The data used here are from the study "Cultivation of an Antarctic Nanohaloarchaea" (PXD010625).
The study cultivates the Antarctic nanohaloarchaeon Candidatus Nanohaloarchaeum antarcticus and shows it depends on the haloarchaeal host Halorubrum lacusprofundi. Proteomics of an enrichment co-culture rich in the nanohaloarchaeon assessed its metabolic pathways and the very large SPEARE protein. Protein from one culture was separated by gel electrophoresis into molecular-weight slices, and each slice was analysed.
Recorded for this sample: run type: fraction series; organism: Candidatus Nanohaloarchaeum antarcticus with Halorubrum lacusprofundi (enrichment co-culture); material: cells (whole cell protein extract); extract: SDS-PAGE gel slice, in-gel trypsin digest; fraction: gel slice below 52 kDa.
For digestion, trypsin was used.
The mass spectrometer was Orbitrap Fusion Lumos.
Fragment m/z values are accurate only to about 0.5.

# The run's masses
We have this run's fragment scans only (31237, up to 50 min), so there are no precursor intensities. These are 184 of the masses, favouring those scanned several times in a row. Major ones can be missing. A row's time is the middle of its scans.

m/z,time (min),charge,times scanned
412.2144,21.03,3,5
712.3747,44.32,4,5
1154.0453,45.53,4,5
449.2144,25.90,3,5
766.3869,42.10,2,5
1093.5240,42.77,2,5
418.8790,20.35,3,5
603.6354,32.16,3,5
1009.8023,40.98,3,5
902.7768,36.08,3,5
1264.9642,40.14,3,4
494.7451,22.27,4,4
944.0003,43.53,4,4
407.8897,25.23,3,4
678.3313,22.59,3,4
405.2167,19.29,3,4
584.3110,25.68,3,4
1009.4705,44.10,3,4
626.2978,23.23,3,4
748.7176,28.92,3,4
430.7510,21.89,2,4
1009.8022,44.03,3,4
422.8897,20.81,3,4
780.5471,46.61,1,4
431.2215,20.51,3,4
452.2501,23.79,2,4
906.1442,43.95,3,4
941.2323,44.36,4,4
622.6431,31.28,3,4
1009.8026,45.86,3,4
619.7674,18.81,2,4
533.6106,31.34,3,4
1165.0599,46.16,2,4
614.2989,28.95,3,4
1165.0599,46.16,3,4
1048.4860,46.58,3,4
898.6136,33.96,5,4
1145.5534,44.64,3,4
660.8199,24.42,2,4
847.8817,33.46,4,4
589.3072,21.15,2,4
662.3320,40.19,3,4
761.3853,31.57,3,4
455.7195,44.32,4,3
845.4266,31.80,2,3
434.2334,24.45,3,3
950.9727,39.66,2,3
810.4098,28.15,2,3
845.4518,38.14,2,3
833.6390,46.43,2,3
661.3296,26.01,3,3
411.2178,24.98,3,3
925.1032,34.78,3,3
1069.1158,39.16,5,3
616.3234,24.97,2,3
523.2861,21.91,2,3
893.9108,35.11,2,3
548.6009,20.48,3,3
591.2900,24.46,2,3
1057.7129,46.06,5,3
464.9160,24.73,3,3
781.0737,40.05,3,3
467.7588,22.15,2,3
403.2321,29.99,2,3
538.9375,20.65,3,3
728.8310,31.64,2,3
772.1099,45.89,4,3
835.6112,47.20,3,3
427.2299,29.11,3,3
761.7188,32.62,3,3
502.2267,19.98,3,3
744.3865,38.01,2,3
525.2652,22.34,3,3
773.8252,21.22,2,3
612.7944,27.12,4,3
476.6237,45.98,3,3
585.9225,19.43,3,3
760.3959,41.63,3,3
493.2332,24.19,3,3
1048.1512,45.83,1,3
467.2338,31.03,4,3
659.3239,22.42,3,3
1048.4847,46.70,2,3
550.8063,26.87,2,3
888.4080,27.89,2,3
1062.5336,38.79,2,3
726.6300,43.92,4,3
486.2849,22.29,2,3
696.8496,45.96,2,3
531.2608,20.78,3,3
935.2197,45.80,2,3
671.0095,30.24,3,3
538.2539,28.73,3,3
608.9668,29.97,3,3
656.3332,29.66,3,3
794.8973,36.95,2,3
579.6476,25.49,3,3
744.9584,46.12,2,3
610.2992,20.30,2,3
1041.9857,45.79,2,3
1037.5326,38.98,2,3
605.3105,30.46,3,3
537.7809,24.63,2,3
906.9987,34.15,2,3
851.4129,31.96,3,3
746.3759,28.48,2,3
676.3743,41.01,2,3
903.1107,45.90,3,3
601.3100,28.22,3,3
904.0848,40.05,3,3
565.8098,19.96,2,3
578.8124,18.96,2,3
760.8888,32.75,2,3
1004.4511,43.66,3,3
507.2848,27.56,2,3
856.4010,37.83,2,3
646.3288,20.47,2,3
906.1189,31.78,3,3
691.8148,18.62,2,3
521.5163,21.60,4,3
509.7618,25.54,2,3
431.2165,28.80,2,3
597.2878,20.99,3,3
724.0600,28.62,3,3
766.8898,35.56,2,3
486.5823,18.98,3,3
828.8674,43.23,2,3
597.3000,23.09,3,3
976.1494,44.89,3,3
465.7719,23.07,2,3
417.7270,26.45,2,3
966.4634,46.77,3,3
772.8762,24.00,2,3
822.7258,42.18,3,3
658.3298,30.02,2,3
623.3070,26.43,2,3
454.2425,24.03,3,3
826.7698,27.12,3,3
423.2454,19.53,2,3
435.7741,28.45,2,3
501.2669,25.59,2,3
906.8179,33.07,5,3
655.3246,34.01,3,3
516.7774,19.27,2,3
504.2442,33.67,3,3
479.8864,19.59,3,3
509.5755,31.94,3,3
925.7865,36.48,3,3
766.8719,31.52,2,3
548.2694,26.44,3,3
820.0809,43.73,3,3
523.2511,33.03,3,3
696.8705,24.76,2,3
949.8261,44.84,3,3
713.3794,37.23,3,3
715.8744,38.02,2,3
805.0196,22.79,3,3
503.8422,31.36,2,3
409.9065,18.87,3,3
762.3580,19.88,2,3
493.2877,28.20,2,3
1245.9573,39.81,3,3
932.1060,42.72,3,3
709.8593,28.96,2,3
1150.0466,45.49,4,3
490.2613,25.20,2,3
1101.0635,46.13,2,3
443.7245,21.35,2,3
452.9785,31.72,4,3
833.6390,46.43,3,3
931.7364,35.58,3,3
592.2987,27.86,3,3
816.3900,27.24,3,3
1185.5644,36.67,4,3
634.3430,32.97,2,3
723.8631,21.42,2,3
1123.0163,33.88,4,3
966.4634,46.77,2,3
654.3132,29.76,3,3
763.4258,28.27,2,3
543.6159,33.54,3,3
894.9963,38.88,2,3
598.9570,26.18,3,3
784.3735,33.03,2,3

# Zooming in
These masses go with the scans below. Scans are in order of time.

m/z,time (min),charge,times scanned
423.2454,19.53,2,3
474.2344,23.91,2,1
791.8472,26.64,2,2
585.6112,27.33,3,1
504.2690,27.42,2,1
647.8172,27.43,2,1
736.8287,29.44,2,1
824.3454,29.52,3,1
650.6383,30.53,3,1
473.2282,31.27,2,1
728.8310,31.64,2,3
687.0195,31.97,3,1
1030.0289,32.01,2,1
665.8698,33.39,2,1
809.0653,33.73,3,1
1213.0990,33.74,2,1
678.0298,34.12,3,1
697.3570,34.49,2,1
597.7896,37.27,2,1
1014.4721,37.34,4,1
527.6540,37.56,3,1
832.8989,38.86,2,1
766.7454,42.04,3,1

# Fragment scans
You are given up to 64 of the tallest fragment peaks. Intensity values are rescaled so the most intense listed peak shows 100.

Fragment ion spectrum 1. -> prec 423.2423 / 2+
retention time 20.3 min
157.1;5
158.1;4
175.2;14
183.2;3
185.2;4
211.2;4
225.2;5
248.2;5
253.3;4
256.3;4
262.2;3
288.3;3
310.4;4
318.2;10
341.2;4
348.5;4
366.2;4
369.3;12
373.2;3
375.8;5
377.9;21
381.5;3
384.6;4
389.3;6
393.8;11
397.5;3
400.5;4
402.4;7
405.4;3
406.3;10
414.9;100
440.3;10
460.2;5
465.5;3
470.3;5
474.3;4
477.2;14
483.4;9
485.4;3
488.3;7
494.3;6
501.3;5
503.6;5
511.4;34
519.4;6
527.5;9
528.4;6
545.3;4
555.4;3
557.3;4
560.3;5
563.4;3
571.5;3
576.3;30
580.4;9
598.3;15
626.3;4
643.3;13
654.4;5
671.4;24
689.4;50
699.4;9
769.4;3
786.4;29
Peptide call: RLVAAC(+57.02)R, 0.99
Explained peaks: 157.1 = y1-H2O, 175.2 = y1, 318.2 = y2-NH3, 341.2 = a3, 369.3 = b3, 406.3 = y3, 440.3 = b4, 460.2 = y4-NH3, 477.2 = y4, 483.4 = a5, 494.3 = b5-NH3, 511.4 = b5, 576.3 = y5, 643.3 = a6, 654.4 = b6-NH3, 671.4 = b6, 689.4 = y6

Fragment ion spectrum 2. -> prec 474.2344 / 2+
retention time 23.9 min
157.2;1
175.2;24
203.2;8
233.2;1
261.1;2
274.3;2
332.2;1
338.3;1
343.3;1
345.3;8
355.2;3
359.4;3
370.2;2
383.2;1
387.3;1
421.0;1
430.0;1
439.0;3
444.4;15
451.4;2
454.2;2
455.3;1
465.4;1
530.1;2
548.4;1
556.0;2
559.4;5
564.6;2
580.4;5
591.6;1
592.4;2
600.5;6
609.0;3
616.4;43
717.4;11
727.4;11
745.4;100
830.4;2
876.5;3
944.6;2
Peptide call: AMEGDVAVR, 0.99
Explained peaks: 175.2 = y1 or a2, 203.2 = b2, 274.3 = y2, 345.3 = y3, 439.0 = y8^2+, 444.4 = y4, 559.4 = y5, 616.4 = y6, 727.4 = y7-H2O, 745.4 = y7, 876.5 = y8

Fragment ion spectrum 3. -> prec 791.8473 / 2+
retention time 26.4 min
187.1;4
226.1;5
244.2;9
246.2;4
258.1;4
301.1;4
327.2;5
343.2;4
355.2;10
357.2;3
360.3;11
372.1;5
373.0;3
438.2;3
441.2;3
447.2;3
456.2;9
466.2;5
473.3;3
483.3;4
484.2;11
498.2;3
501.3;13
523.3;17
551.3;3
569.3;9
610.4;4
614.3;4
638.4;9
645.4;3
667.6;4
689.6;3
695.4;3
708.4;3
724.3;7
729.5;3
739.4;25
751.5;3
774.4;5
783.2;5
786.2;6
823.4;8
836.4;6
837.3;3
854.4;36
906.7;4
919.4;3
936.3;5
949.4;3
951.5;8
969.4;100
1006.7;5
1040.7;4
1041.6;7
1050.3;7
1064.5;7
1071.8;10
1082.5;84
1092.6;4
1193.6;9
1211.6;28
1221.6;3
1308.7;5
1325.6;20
Peptide call: AGENELDDTDYNVK, 0.99
Explained peaks: 246.2 = y2, 258.1 = b3, 343.2 = y3-NH3, 355.2 = b4-NH3, 360.3 = y3, 372.1 = b4, 473.3 = a5, 483.3 = b5-H2O, 484.2 = b5-NH3, 501.3 = b5, 523.3 = y4, 614.3 = b6, 638.4 = y5, 739.4 = y6, 836.4 = y7-H2O, 854.4 = y7, 951.5 = y8-H2O, 969.4 = y8, 1064.5 = y9-H2O, 1082.5 = y9, 1193.6 = y10-H2O, 1211.6 = y10, 1308.7 = y11-NH3, 1325.6 = y11

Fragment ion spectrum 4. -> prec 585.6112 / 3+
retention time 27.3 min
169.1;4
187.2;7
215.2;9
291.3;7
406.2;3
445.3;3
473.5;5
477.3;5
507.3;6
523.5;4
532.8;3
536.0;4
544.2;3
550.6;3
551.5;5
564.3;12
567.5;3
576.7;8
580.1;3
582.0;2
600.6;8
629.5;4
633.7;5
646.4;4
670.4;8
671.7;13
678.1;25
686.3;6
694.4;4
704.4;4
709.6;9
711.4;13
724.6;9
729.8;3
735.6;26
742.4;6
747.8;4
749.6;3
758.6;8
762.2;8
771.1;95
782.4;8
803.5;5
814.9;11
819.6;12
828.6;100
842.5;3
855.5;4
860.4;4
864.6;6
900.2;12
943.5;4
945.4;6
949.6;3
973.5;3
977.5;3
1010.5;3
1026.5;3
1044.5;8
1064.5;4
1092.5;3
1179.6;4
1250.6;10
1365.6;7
Peptide call: VDADSTRDLAFSADGSK, 0.99
Explained peaks: 187.2 = a2, 215.2 = b2, 291.3 = y3, 406.2 = y4, 477.3 = y5, 564.3 = y6, 678.1 = y13^2+, 694.4 = y7-NH3, 711.4 = y7, 724.6 = b14-NH3^2+, 735.6 = y14^2+, 762.2 = y15-H2O^2+ or y15-NH3^2+, 771.1 = y15^2+, 782.4 = y8, 819.6 = y16-H2O^2+, 828.6 = y16^2+, 842.5 = b8-H2O, 860.4 = b8, 973.5 = b9, 1010.5 = y10, 1026.5 = b10-H2O, 1044.5 = b10, 1250.6 = y12-NH3 or a12

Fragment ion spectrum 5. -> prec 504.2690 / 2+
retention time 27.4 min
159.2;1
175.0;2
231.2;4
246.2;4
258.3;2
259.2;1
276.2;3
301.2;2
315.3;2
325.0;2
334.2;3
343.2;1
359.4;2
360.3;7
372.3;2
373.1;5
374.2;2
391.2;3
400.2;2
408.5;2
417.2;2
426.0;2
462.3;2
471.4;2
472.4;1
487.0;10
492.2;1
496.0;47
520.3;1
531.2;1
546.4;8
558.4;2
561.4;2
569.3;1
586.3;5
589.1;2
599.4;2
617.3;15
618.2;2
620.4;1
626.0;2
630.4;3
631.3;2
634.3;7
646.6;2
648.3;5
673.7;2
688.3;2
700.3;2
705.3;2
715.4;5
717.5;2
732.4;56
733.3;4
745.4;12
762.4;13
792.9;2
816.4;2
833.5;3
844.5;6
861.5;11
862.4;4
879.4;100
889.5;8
Peptide call: KFDAWNVK, 0.99
Explained peaks: 246.2 = y2, 258.3 = b2-H2O, 276.2 = b2, 360.3 = y3, 391.2 = b3, 462.3 = b4, 546.4 = y4, 617.3 = y5, 618.2 = y5 isotope, 630.4 = b5-H2O, 648.3 = b5, 715.4 = y6-NH3, 732.4 = y6, 733.3 = y6 isotope, 745.4 = b6-NH3, 762.4 = b6, 833.5 = a7, 844.5 = b7-NH3, 861.5 = b7, 879.4 = y7

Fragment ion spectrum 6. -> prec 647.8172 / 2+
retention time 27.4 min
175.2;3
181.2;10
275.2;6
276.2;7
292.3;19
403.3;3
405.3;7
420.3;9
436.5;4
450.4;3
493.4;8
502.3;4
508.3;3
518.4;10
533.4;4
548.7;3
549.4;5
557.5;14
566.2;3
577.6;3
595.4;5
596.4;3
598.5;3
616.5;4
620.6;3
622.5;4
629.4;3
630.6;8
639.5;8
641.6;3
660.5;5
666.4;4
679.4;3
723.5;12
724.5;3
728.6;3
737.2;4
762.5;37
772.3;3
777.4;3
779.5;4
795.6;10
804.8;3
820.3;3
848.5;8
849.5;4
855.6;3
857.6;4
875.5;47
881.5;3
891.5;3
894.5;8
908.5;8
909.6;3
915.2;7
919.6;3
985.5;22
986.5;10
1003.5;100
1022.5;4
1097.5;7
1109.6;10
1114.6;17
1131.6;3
Peptide call: YQQLDEIETR, 0.99
Explained peaks: 175.2 = y1, 275.2 = b2-NH3, 276.2 = y2, 292.3 = b2, 403.3 = b3-NH3, 405.3 = y3, 420.3 = b3, 493.4 = y8-H2O^2+, 502.3 = y8^2+, 518.4 = y4, 533.4 = b4, 557.5 = y9-H2O^2+, 629.4 = y5-H2O, 762.5 = y6, 777.4 = b6, 857.6 = y7-H2O, 875.5 = y7, 985.5 = y8-H2O, 1003.5 = y8, 1114.6 = y9-NH3, 1131.6 = y9

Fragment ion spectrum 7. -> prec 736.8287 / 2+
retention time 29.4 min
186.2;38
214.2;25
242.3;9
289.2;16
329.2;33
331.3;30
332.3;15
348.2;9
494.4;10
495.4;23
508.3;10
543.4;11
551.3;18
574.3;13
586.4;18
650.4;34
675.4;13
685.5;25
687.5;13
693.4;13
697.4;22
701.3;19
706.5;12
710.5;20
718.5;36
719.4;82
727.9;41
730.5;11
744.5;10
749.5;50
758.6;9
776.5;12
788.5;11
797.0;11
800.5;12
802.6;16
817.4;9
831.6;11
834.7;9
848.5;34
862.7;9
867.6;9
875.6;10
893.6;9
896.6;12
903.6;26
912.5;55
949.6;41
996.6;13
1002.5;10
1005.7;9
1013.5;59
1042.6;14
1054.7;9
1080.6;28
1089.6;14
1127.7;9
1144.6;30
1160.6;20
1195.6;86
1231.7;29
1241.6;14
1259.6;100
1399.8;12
Peptide call: NVDMTYVVM(+15.99)DNR, 0.99
Explained peaks: 186.2 = a2, 214.2 = b2, 289.2 = y2, 329.2 = b3, 543.4 = b5-H2O, 551.3 = y4, 650.4 = y5, 727.9 = p-H2O^2+, 749.5 = y6, 912.5 = y7, 1013.5 = y8, 1144.6 = y9, 1241.6 = y10-H2O, 1259.6 = y10

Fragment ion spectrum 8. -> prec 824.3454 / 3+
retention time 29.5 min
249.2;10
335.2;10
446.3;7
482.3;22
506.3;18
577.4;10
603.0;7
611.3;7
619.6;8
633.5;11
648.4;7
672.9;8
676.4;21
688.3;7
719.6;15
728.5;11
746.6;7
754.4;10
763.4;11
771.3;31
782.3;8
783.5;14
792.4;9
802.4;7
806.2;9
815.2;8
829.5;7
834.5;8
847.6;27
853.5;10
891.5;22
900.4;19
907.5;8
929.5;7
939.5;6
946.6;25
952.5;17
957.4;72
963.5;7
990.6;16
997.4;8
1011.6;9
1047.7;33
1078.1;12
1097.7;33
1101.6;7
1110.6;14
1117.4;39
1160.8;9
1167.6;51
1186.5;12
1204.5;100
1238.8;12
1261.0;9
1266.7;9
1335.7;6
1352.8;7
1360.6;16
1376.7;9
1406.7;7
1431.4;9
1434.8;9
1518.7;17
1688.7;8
Peptide call: FEPGDHVAVSAGVSC(+57.02)GEC(+57.02)EFC(+57.02)R isolated at M+1, 0.99
Explained peaks: 249.2 = a2, 335.2 = y2, 482.3 = y3, 603.0 = y9^2+, 611.3 = y4, 754.4 = a7, 771.3 = y5, 782.3 = b7, 853.5 = b8, 900.4 = y6, 939.5 = y7-H2O, 952.5 = b9, 957.4 = y7, 1011.6 = a10 or y18-H2O^2+, 1097.7 = y20^2+, 1110.6 = b11, 1117.4 = y8, 1167.6 = b12, 1186.5 = y9-H2O, 1204.5 = y9, 1266.7 = b13, 1335.7 = b14-H2O, 1360.6 = y11, 1518.7 = y13, 1688.7 = y15

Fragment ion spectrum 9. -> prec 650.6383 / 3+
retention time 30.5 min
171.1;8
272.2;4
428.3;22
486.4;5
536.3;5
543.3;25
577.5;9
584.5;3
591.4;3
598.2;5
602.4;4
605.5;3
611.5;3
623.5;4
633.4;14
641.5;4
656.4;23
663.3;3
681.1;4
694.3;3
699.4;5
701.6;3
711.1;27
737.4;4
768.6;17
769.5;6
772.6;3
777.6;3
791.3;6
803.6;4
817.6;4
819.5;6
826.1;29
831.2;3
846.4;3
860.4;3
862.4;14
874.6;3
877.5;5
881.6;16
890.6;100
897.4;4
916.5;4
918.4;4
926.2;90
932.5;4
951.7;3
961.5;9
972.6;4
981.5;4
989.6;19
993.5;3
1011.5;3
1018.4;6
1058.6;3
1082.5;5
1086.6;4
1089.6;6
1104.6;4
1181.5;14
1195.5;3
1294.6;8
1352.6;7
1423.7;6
Peptide call: VAEDDC(+57.02)RN(+0.98)GYLLDGVPR, 0.99
Explained peaks: 171.1 = b2, 428.3 = y4, 543.3 = y5, 591.4 = b10^2+, 656.4 = y6, 711.1 = y12^2+, 768.6 = y13^2+, 826.1 = y14^2+, 846.4 = b7, 881.6 = y15-H2O^2+, 890.6 = y15^2+, 926.2 = y16^2+, 932.5 = y8, 961.5 = b8, 972.6 = y9-NH3, 989.6 = y9, 1018.4 = b9, 1086.6 = y10-H2O, 1104.6 = y10, 1181.5 = b10, 1294.6 = b11

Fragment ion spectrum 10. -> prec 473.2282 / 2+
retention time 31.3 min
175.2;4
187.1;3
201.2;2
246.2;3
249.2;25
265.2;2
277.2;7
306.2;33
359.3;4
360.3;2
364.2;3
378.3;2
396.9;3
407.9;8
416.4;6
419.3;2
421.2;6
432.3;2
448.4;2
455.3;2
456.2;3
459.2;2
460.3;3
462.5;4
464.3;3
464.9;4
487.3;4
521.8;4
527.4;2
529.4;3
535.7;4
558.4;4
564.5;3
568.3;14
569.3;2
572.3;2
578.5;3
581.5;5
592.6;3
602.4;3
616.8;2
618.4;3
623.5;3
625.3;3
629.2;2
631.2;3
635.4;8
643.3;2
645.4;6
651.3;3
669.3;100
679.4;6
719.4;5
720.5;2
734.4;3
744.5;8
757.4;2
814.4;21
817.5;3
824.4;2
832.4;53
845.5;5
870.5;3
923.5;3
Peptide call: IYTFDMR, 0.99
Explained peaks: 175.2 = y1, 249.2 = a2, 277.2 = b2, 306.2 = y2, 378.3 = b3, 407.9 = y6-H2O^2+, 421.2 = y3, 568.3 = y4, 569.3 = y4 isotope, 651.3 = y5-H2O, 669.3 = y5, 814.4 = y6-H2O, 832.4 = y6

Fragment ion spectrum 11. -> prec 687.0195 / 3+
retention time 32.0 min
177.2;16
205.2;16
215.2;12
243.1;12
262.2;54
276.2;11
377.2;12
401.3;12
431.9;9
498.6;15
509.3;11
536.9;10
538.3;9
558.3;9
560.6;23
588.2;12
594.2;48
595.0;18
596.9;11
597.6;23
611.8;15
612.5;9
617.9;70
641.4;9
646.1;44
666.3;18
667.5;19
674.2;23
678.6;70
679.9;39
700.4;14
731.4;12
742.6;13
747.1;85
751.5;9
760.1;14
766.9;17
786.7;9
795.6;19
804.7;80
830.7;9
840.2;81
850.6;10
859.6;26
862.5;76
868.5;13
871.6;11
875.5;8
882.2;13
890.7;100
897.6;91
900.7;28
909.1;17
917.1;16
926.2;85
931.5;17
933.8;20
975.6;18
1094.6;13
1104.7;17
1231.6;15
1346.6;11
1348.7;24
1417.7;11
Peptide call: ELVNAAIDEELPVQHPER, 0.99
Explained peaks: 215.2 = a2, 243.1 = b2, 401.3 = y3, 431.9 = y7^2+, 509.3 = b5-H2O, 538.3 = y4, 666.3 = y5, 731.4 = y12^2+, 766.9 = y13^2+, 850.6 = y15-H2O^2+, 859.6 = y15^2+, 862.5 = y7, 909.1 = y16^2+, 975.6 = y8, 1104.7 = y9, 1348.7 = y11

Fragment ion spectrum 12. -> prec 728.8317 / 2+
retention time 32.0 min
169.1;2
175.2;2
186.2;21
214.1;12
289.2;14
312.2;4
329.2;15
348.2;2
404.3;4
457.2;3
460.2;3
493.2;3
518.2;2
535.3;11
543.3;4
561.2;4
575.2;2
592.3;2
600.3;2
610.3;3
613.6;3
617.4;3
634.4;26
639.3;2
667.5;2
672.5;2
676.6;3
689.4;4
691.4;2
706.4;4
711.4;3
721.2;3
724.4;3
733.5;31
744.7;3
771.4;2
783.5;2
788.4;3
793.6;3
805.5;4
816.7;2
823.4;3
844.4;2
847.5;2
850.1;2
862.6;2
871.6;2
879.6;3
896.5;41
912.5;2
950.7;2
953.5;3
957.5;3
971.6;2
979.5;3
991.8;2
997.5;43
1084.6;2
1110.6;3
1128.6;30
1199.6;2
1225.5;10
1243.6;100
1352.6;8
Relative to scan 7, the neutral mass is about 15.99 Da lighter. The peaks in common include scan 7's b2, b3 and y2. Moved by the same mass: that scan's y4 to 535.3, y5 to 634.4, y6 to 733.5, y7 to 896.5, y8 to 997.5.
Peptide call: NVDMTYVVMDNR, 0.99
Explained peaks: 175.2 = y1, 186.2 = a2, 214.1 = b2, 289.2 = y2, 312.2 = b3-NH3, 329.2 = b3, 404.3 = y3, 460.2 = b4, 518.2 = y4-NH3, 535.3 = y4, 543.3 = b5-H2O, 561.2 = b5, 617.4 = y5-NH3, 634.4 = y5, 706.4 = b6-H2O, 724.4 = b6, 733.5 = y6, 805.5 = b7-H2O, 823.4 = b7, 896.5 = y7, 979.5 = y8-H2O, 997.5 = y8, 1110.6 = y9-H2O, 1128.6 = y9, 1225.5 = y10-H2O, 1243.6 = y10

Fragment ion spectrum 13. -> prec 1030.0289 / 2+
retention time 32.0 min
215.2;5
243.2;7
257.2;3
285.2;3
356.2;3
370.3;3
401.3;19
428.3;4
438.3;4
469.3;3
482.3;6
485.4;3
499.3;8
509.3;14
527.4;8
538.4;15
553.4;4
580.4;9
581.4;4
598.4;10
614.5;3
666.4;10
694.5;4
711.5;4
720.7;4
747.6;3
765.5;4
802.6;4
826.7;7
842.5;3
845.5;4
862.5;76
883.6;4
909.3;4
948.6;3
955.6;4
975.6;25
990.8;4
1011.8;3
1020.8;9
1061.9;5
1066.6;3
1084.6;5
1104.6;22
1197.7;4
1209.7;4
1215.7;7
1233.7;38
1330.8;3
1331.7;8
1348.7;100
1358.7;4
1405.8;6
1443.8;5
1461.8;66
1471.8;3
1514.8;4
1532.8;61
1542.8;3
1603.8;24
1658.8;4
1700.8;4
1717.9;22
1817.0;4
The same neutral mass as scan 11, in a different charge state and at about the same time. The peaks in common include that scan's y3, y4, y5, y7, y8, y9, y11 and y16^2+.
Peptide call: ELVNAAIDEELPVQHPER, 0.99
Explained peaks: 215.2 = a2, 243.2 = b2, 401.3 = y3, 428.3 = a4, 438.3 = b4-H2O, 499.3 = a5, 509.3 = b5-H2O, 527.4 = b5, 538.4 = y4, 580.4 = b6-H2O, 598.4 = b6, 666.4 = y5, 694.5 = b7-NH3, 711.5 = b7, 765.5 = y6, 802.6 = y14^2+, 845.5 = y7-NH3, 862.5 = y7, 909.3 = y16^2+, 955.6 = b9, 975.6 = y8, 1020.8 = p-H2O^2+, 1066.6 = b10-H2O, 1084.6 = b10, 1104.6 = y9, 1197.7 = b11, 1215.7 = y10-H2O, 1233.7 = y10, 1330.8 = y11-H2O, 1331.7 = y11-NH3, 1348.7 = y11, 1443.8 = y12-H2O, 1461.8 = y12, 1514.8 = y13-H2O, 1532.8 = y13, 1603.8 = y14, 1658.8 = b15, 1700.8 = y15-NH3, 1717.9 = y15, 1817.0 = y16

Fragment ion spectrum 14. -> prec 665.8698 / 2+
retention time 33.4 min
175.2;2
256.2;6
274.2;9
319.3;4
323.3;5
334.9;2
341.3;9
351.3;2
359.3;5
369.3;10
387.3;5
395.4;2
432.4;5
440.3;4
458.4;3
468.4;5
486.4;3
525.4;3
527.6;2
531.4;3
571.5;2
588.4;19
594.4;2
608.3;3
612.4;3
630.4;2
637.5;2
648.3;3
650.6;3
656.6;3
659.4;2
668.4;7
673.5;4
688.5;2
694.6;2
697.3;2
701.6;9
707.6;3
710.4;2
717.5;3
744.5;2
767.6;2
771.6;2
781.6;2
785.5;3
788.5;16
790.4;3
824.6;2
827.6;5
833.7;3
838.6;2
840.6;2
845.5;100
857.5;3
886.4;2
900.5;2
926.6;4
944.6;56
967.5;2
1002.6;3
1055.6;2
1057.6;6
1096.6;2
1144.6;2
Peptide call: EGSIVGSIGVIGSR, 0.99
Explained peaks: 175.2 = y1, 256.2 = b3-H2O, 274.2 = b3, 319.3 = y3, 351.3 = y7^2+, 359.3 = a4, 369.3 = b4-H2O, 387.3 = b4, 432.4 = y4, 458.4 = a5, 468.4 = b5-H2O, 486.4 = b5, 525.4 = b6-H2O, 531.4 = y5, 571.5 = y6-NH3, 588.4 = y6, 612.4 = b7-H2O, 630.4 = b7, 701.6 = y7, 771.6 = y8-NH3, 788.5 = y8, 827.6 = y9-H2O, 845.5 = y9, 926.6 = y10-H2O, 944.6 = y10, 1057.6 = y11

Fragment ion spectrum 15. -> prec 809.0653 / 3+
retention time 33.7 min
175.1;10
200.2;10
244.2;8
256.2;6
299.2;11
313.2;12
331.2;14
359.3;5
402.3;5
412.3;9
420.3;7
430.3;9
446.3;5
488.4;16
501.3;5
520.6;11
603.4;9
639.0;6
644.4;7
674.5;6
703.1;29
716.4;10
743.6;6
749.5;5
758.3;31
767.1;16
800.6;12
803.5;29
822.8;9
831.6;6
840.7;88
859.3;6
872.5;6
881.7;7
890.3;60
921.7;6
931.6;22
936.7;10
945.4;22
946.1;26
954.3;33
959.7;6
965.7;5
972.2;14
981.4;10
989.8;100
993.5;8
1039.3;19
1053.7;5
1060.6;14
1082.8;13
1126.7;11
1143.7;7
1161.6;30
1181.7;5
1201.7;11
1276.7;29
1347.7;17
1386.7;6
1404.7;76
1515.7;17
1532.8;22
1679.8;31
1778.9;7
Peptide call: SSSSVAQVFQGADTEKSLDELAR, 0.99
Explained peaks: 175.1 = y1 or b2, 244.2 = b3-H2O, 331.2 = b4-H2O, 359.3 = y3, 402.3 = y7^2+, 430.3 = b5-H2O, 488.4 = y4, 501.3 = b6-H2O, 603.4 = y5, 639.0 = y11^2+, 703.1 = y13^2+, 716.4 = y6, 767.1 = y14^2+, 803.5 = y7, 831.6 = y15-H2O^2+, 840.7 = y15^2+, 890.3 = y16^2+, 931.6 = y8, 954.3 = y17^2+, 989.8 = y18^2+, 993.5 = a10, 1039.3 = y19^2+, 1060.6 = y9, 1082.8 = y20^2+, 1143.7 = y10-H2O, 1161.6 = y10, 1276.7 = y11, 1347.7 = y12, 1386.7 = y13-H2O, 1404.7 = y13, 1515.7 = y14-NH3, 1532.8 = y14, 1679.8 = y15, 1778.9 = y16

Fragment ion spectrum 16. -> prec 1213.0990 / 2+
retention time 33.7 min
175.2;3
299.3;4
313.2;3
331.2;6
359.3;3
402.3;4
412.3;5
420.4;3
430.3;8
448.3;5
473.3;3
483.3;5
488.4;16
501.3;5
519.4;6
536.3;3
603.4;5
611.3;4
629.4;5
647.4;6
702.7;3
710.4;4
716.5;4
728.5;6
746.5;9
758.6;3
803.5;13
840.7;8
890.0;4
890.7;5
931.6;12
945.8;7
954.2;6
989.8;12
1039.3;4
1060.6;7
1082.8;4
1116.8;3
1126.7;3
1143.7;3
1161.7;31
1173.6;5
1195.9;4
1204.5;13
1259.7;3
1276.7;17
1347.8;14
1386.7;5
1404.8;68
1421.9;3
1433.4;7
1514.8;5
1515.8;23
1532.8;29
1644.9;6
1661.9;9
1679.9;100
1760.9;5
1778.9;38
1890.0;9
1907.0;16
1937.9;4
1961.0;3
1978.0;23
Same neutral mass as scan 15, at another charge and at about the same time. Recurring here: scan 15's y15, y15^2+, y16, y16^2+, y17^2+, y18^2+, y19^2+ and y20^2+.
Peptide call: SSSSVAQVFQGADTEKSLDELAR, 0.99
Explained peaks: 331.2 = b4-H2O, 359.3 = y3, 420.4 = a5, 430.3 = b5-H2O, 448.3 = b5, 488.4 = y4, 501.3 = b6-H2O, 519.4 = b6, 603.4 = y5, 629.4 = b7-H2O, 647.4 = b7, 716.5 = y6, 728.5 = b8-H2O, 746.5 = b8, 803.5 = y7, 840.7 = y15^2+, 890.0 = y16^2+, 931.6 = y8, 954.2 = y17^2+, 989.8 = y18^2+, 1039.3 = y19^2+, 1082.8 = y20^2+, 1143.7 = y10-H2O, 1161.7 = y10, 1204.5 = p-H2O^2+, 1259.7 = y11-NH3, 1276.7 = y11, 1347.8 = y12, 1386.7 = y13-H2O, 1404.8 = y13, 1514.8 = y14-H2O, 1515.8 = y14-NH3, 1532.8 = y14, 1661.9 = y15-H2O, 1679.9 = y15, 1760.9 = y16-H2O, 1778.9 = y16, 1890.0 = y17-NH3, 1907.0 = y17, 1937.9 = b19, 1961.0 = y18-NH3, 1978.0 = y18

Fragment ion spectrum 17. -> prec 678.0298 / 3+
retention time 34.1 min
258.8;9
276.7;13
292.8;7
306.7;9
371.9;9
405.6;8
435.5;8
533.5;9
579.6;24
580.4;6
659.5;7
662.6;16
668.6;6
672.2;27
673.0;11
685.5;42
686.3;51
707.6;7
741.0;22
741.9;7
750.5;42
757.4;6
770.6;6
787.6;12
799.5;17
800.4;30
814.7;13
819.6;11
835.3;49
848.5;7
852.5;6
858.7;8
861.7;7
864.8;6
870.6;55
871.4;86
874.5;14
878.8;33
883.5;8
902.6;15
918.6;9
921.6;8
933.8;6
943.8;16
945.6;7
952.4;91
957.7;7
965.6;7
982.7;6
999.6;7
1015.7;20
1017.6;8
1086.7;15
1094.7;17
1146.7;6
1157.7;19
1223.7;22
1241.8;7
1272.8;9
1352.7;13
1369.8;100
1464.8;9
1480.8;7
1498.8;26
Peptide call: KYAAVEPDAALDRLLEEK isolated at M+1, 0.99
Explained peaks: 533.5 = b5 or y14^3+, 579.6 = y10^2+, 672.2 = p-H2O^3+, 685.5 = y12^2+, 741.0 = y13-H2O^2+, 757.4 = b14^2+, 787.6 = y6, 799.5 = y14^2+, 835.3 = y15^2+, 861.7 = y16-H2O^2+, 870.6 = y16^2+, 874.5 = b8, 878.8 = b16^2+, 902.6 = y7, 945.6 = b9, 952.4 = y17^2+, 999.6 = b10-NH3, 1015.7 = y8, 1086.7 = y9, 1157.7 = y10, 1272.8 = y11, 1352.7 = y12-NH3, 1369.8 = y12, 1480.8 = y13-H2O, 1498.8 = y13

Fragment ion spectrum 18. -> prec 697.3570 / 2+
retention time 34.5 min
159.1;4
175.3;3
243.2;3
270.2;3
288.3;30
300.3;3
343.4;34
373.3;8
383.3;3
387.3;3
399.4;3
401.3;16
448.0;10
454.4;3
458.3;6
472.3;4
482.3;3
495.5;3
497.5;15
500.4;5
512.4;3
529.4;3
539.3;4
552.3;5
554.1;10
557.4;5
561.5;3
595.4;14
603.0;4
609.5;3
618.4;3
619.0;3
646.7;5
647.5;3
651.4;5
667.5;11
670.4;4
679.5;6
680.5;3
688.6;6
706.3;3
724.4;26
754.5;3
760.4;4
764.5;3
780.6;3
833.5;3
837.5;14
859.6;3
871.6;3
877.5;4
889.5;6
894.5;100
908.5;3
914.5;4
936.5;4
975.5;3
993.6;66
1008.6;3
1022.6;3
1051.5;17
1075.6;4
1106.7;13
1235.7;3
Peptide call: TGEIVGIEHDPAR, 0.99
Explained peaks: 159.1 = b2, 175.3 = y1, 270.2 = b3-H2O, 288.3 = b3, 343.4 = y3, 373.3 = a4, 383.3 = b4-H2O, 401.3 = b4, 448.0 = y8^2+, 458.3 = y4, 472.3 = a5, 482.3 = b5-H2O, 497.5 = y9^2+, 500.4 = b5, 539.3 = b6-H2O, 554.1 = y10^2+, 557.4 = b6, 595.4 = y5, 618.4 = y11^2+, 670.4 = b7, 706.3 = y6-H2O, 724.4 = y6, 837.5 = y7, 877.5 = y8-NH3, 894.5 = y8, 936.5 = b9, 975.5 = y9-H2O, 993.6 = y9, 1051.5 = b10, 1106.7 = y10, 1235.7 = y11

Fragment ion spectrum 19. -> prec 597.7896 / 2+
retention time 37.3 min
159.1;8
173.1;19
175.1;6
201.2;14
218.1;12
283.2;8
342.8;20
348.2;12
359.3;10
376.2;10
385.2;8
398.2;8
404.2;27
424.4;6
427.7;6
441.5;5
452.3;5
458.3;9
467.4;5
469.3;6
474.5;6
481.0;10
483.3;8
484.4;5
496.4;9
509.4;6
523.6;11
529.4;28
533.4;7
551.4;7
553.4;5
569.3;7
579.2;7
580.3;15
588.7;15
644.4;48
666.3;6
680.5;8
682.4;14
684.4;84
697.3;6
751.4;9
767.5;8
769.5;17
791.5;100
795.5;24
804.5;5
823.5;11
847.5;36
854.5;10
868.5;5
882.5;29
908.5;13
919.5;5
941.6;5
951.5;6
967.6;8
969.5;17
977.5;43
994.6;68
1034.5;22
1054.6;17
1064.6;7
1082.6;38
Peptide call: C(+57.02)GWFDAVALR, 0.99
Explained peaks: 159.1 = imm. W, 175.1 = y1, 218.1 = b2, 359.3 = y3, 376.2 = a3, 404.2 = b3, 458.3 = y4, 529.4 = y5, 533.4 = b4-H2O, 551.4 = b4, 588.7 = p-H2O^2+, 644.4 = y6, 666.3 = b5, 791.5 = y7, 977.5 = y8, 1034.5 = y9

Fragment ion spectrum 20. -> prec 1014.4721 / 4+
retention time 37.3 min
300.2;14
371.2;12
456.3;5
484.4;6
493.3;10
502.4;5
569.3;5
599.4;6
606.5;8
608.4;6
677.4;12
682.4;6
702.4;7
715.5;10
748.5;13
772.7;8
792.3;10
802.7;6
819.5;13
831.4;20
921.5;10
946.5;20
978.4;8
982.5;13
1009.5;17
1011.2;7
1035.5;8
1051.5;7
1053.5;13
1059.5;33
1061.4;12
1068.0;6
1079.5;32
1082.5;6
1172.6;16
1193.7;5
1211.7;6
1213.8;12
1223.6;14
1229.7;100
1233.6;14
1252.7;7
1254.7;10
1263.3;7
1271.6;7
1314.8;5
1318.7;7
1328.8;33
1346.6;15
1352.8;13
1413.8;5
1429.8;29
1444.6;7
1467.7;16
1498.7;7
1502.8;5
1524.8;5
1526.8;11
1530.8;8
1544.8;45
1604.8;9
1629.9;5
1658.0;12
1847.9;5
Peptide call: RNYENDEGTPGLLAVYQDATGDAHDEGLAYAAAIGC(+57.02)TR, 0.99
Explained peaks: 493.3 = y4, 606.5 = y5, 677.4 = y6, 748.5 = y7, 792.3 = b6, 819.5 = y8, 921.5 = b7, 978.4 = b8, 982.5 = y9, 1035.5 = y10-H2O, 1051.5 = a9, 1053.5 = y10, 1061.4 = b9-H2O, 1068.0 = y21^2+, 1079.5 = b9, 1213.8 = y23^2+, 1223.6 = y12, 1233.6 = b11, 1263.3 = y24^2+, 1318.7 = a12, 1328.8 = b12-H2O, 1346.6 = b12, 1352.8 = y13, 1467.7 = y14, 1502.8 = a14, 1530.8 = b14, 1604.8 = y15, 1629.9 = b15, 1847.9 = y18

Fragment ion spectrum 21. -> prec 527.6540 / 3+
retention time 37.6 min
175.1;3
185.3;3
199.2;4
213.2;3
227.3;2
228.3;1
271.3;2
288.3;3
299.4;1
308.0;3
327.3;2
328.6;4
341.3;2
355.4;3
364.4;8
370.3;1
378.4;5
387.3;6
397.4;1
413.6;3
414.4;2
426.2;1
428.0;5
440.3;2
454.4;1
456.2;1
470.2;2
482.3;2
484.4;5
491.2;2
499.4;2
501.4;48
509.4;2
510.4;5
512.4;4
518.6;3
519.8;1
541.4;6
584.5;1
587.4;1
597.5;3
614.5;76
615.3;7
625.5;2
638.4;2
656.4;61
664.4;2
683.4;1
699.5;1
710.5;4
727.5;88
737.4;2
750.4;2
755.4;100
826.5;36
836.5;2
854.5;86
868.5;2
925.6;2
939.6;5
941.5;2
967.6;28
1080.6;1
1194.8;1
Peptide call: VRGLDDVVIINVLR, 0.99
Explained peaks: 175.1 = y1, 288.3 = y2, 328.6 = b6^2+, 364.4 = y6^2+, 378.4 = b7^2+, 387.3 = y3, 428.0 = b8^2+, 501.4 = y4, 541.4 = b5, 597.5 = y5-NH3, 614.5 = y5, 615.3 = y5 isotope, 656.4 = b6, 710.5 = y6-NH3, 727.5 = y6, 755.4 = b7, 826.5 = y7, 854.5 = b8, 925.6 = y8, 967.6 = b9, 1080.6 = b10, 1194.8 = b11

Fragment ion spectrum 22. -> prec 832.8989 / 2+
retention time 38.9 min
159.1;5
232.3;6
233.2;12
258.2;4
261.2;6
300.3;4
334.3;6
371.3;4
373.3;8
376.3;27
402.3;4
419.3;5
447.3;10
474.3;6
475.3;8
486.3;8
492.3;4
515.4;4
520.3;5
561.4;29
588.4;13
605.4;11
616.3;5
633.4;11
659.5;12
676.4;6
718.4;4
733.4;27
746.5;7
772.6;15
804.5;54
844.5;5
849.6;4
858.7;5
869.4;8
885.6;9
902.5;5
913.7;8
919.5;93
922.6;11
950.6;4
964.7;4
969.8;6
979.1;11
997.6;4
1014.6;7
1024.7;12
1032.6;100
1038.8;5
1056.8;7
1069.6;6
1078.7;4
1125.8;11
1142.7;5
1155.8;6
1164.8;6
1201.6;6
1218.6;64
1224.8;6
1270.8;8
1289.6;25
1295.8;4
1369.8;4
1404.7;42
Peptide call: LFDAWLDAGDSLEGR, 0.99
Explained peaks: 159.1 = imm. W, 232.3 = y2, 233.2 = a2, 261.2 = b2, 376.3 = b3, 419.3 = a4, 447.3 = b4, 474.3 = y4, 561.4 = y5, 605.4 = a5, 616.3 = b5-NH3, 633.4 = b5, 659.5 = y6-NH3, 676.4 = y6, 718.4 = a6, 733.4 = y7, 746.5 = b6, 804.5 = y8, 902.5 = y9-NH3, 919.5 = y9, 1014.6 = y10-H2O, 1032.6 = y10, 1201.6 = y11-NH3, 1218.6 = y11, 1289.6 = y12, 1404.7 = y13

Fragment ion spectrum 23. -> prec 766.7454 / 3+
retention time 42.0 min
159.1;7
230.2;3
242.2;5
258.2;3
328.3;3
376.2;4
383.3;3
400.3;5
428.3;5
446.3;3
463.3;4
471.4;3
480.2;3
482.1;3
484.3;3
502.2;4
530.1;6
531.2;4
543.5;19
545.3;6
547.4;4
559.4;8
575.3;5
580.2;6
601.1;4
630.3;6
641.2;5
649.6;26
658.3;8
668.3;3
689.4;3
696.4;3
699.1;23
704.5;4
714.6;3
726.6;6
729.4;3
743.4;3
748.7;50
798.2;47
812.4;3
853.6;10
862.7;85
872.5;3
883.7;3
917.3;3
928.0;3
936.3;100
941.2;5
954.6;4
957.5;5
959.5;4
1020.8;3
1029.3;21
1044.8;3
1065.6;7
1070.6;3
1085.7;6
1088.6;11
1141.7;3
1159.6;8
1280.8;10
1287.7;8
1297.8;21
Peptide call: GLAWFEVVVPDAAALEAVRER, 0.99
Explained peaks: 159.1 = imm. W, 242.2 = b3, 428.3 = b4, 543.5 = y10^2+, 559.4 = y4, 575.3 = b5, 601.1 = y11^2+, 630.3 = y5, 649.6 = y12^2+, 699.1 = y13^2+, 704.5 = b6, 748.7 = y14^2+, 798.2 = y15^2+, 853.6 = y16-H2O^2+, 862.7 = y16^2+, 872.5 = y7, 936.3 = y17^2+, 1029.3 = y18^2+, 1085.7 = y10, 1280.8 = y12-NH3, 1297.8 = y12

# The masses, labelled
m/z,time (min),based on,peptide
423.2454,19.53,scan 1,RLVAAC(+57.02)R
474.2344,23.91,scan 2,AMEGDVAVR
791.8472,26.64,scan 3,AGENELDDTDYNVK
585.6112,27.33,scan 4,VDADSTRDLAFSADGSK
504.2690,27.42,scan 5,KFDAWNVK
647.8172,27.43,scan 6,YQQLDEIETR
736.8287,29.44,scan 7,NVDMTYVVM(+15.99)DNR
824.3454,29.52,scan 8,FEPGDHVAVSAGVSC(+57.02)GEC(+57.02)EFC(+57.02)R isolated at M+1
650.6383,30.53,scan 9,VAEDDC(+57.02)RN(+0.98)GYLLDGVPR
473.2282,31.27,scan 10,IYTFDMR
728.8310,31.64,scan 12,NVDMTYVVMDNR
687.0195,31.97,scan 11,ELVNAAIDEELPVQHPER
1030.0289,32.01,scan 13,ELVNAAIDEELPVQHPER
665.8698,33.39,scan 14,EGSIVGSIGVIGSR
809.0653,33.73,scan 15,SSSSVAQVFQGADTEKSLDELAR
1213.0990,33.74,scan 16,SSSSVAQVFQGADTEKSLDELAR
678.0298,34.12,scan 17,KYAAVEPDAALDRLLEEK isolated at M+1
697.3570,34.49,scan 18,TGEIVGIEHDPAR
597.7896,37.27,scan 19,C(+57.02)GWFDAVALR
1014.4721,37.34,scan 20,RNYENDEGTPGLLAVYQDATGDAHDEGLAYAAAIGC(+57.02)TR
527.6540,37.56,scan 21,VRGLDDVVIINVLR
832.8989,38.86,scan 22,LFDAWLDAGDSLEGR
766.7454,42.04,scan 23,GLAWFEVVVPDAAALEAVRER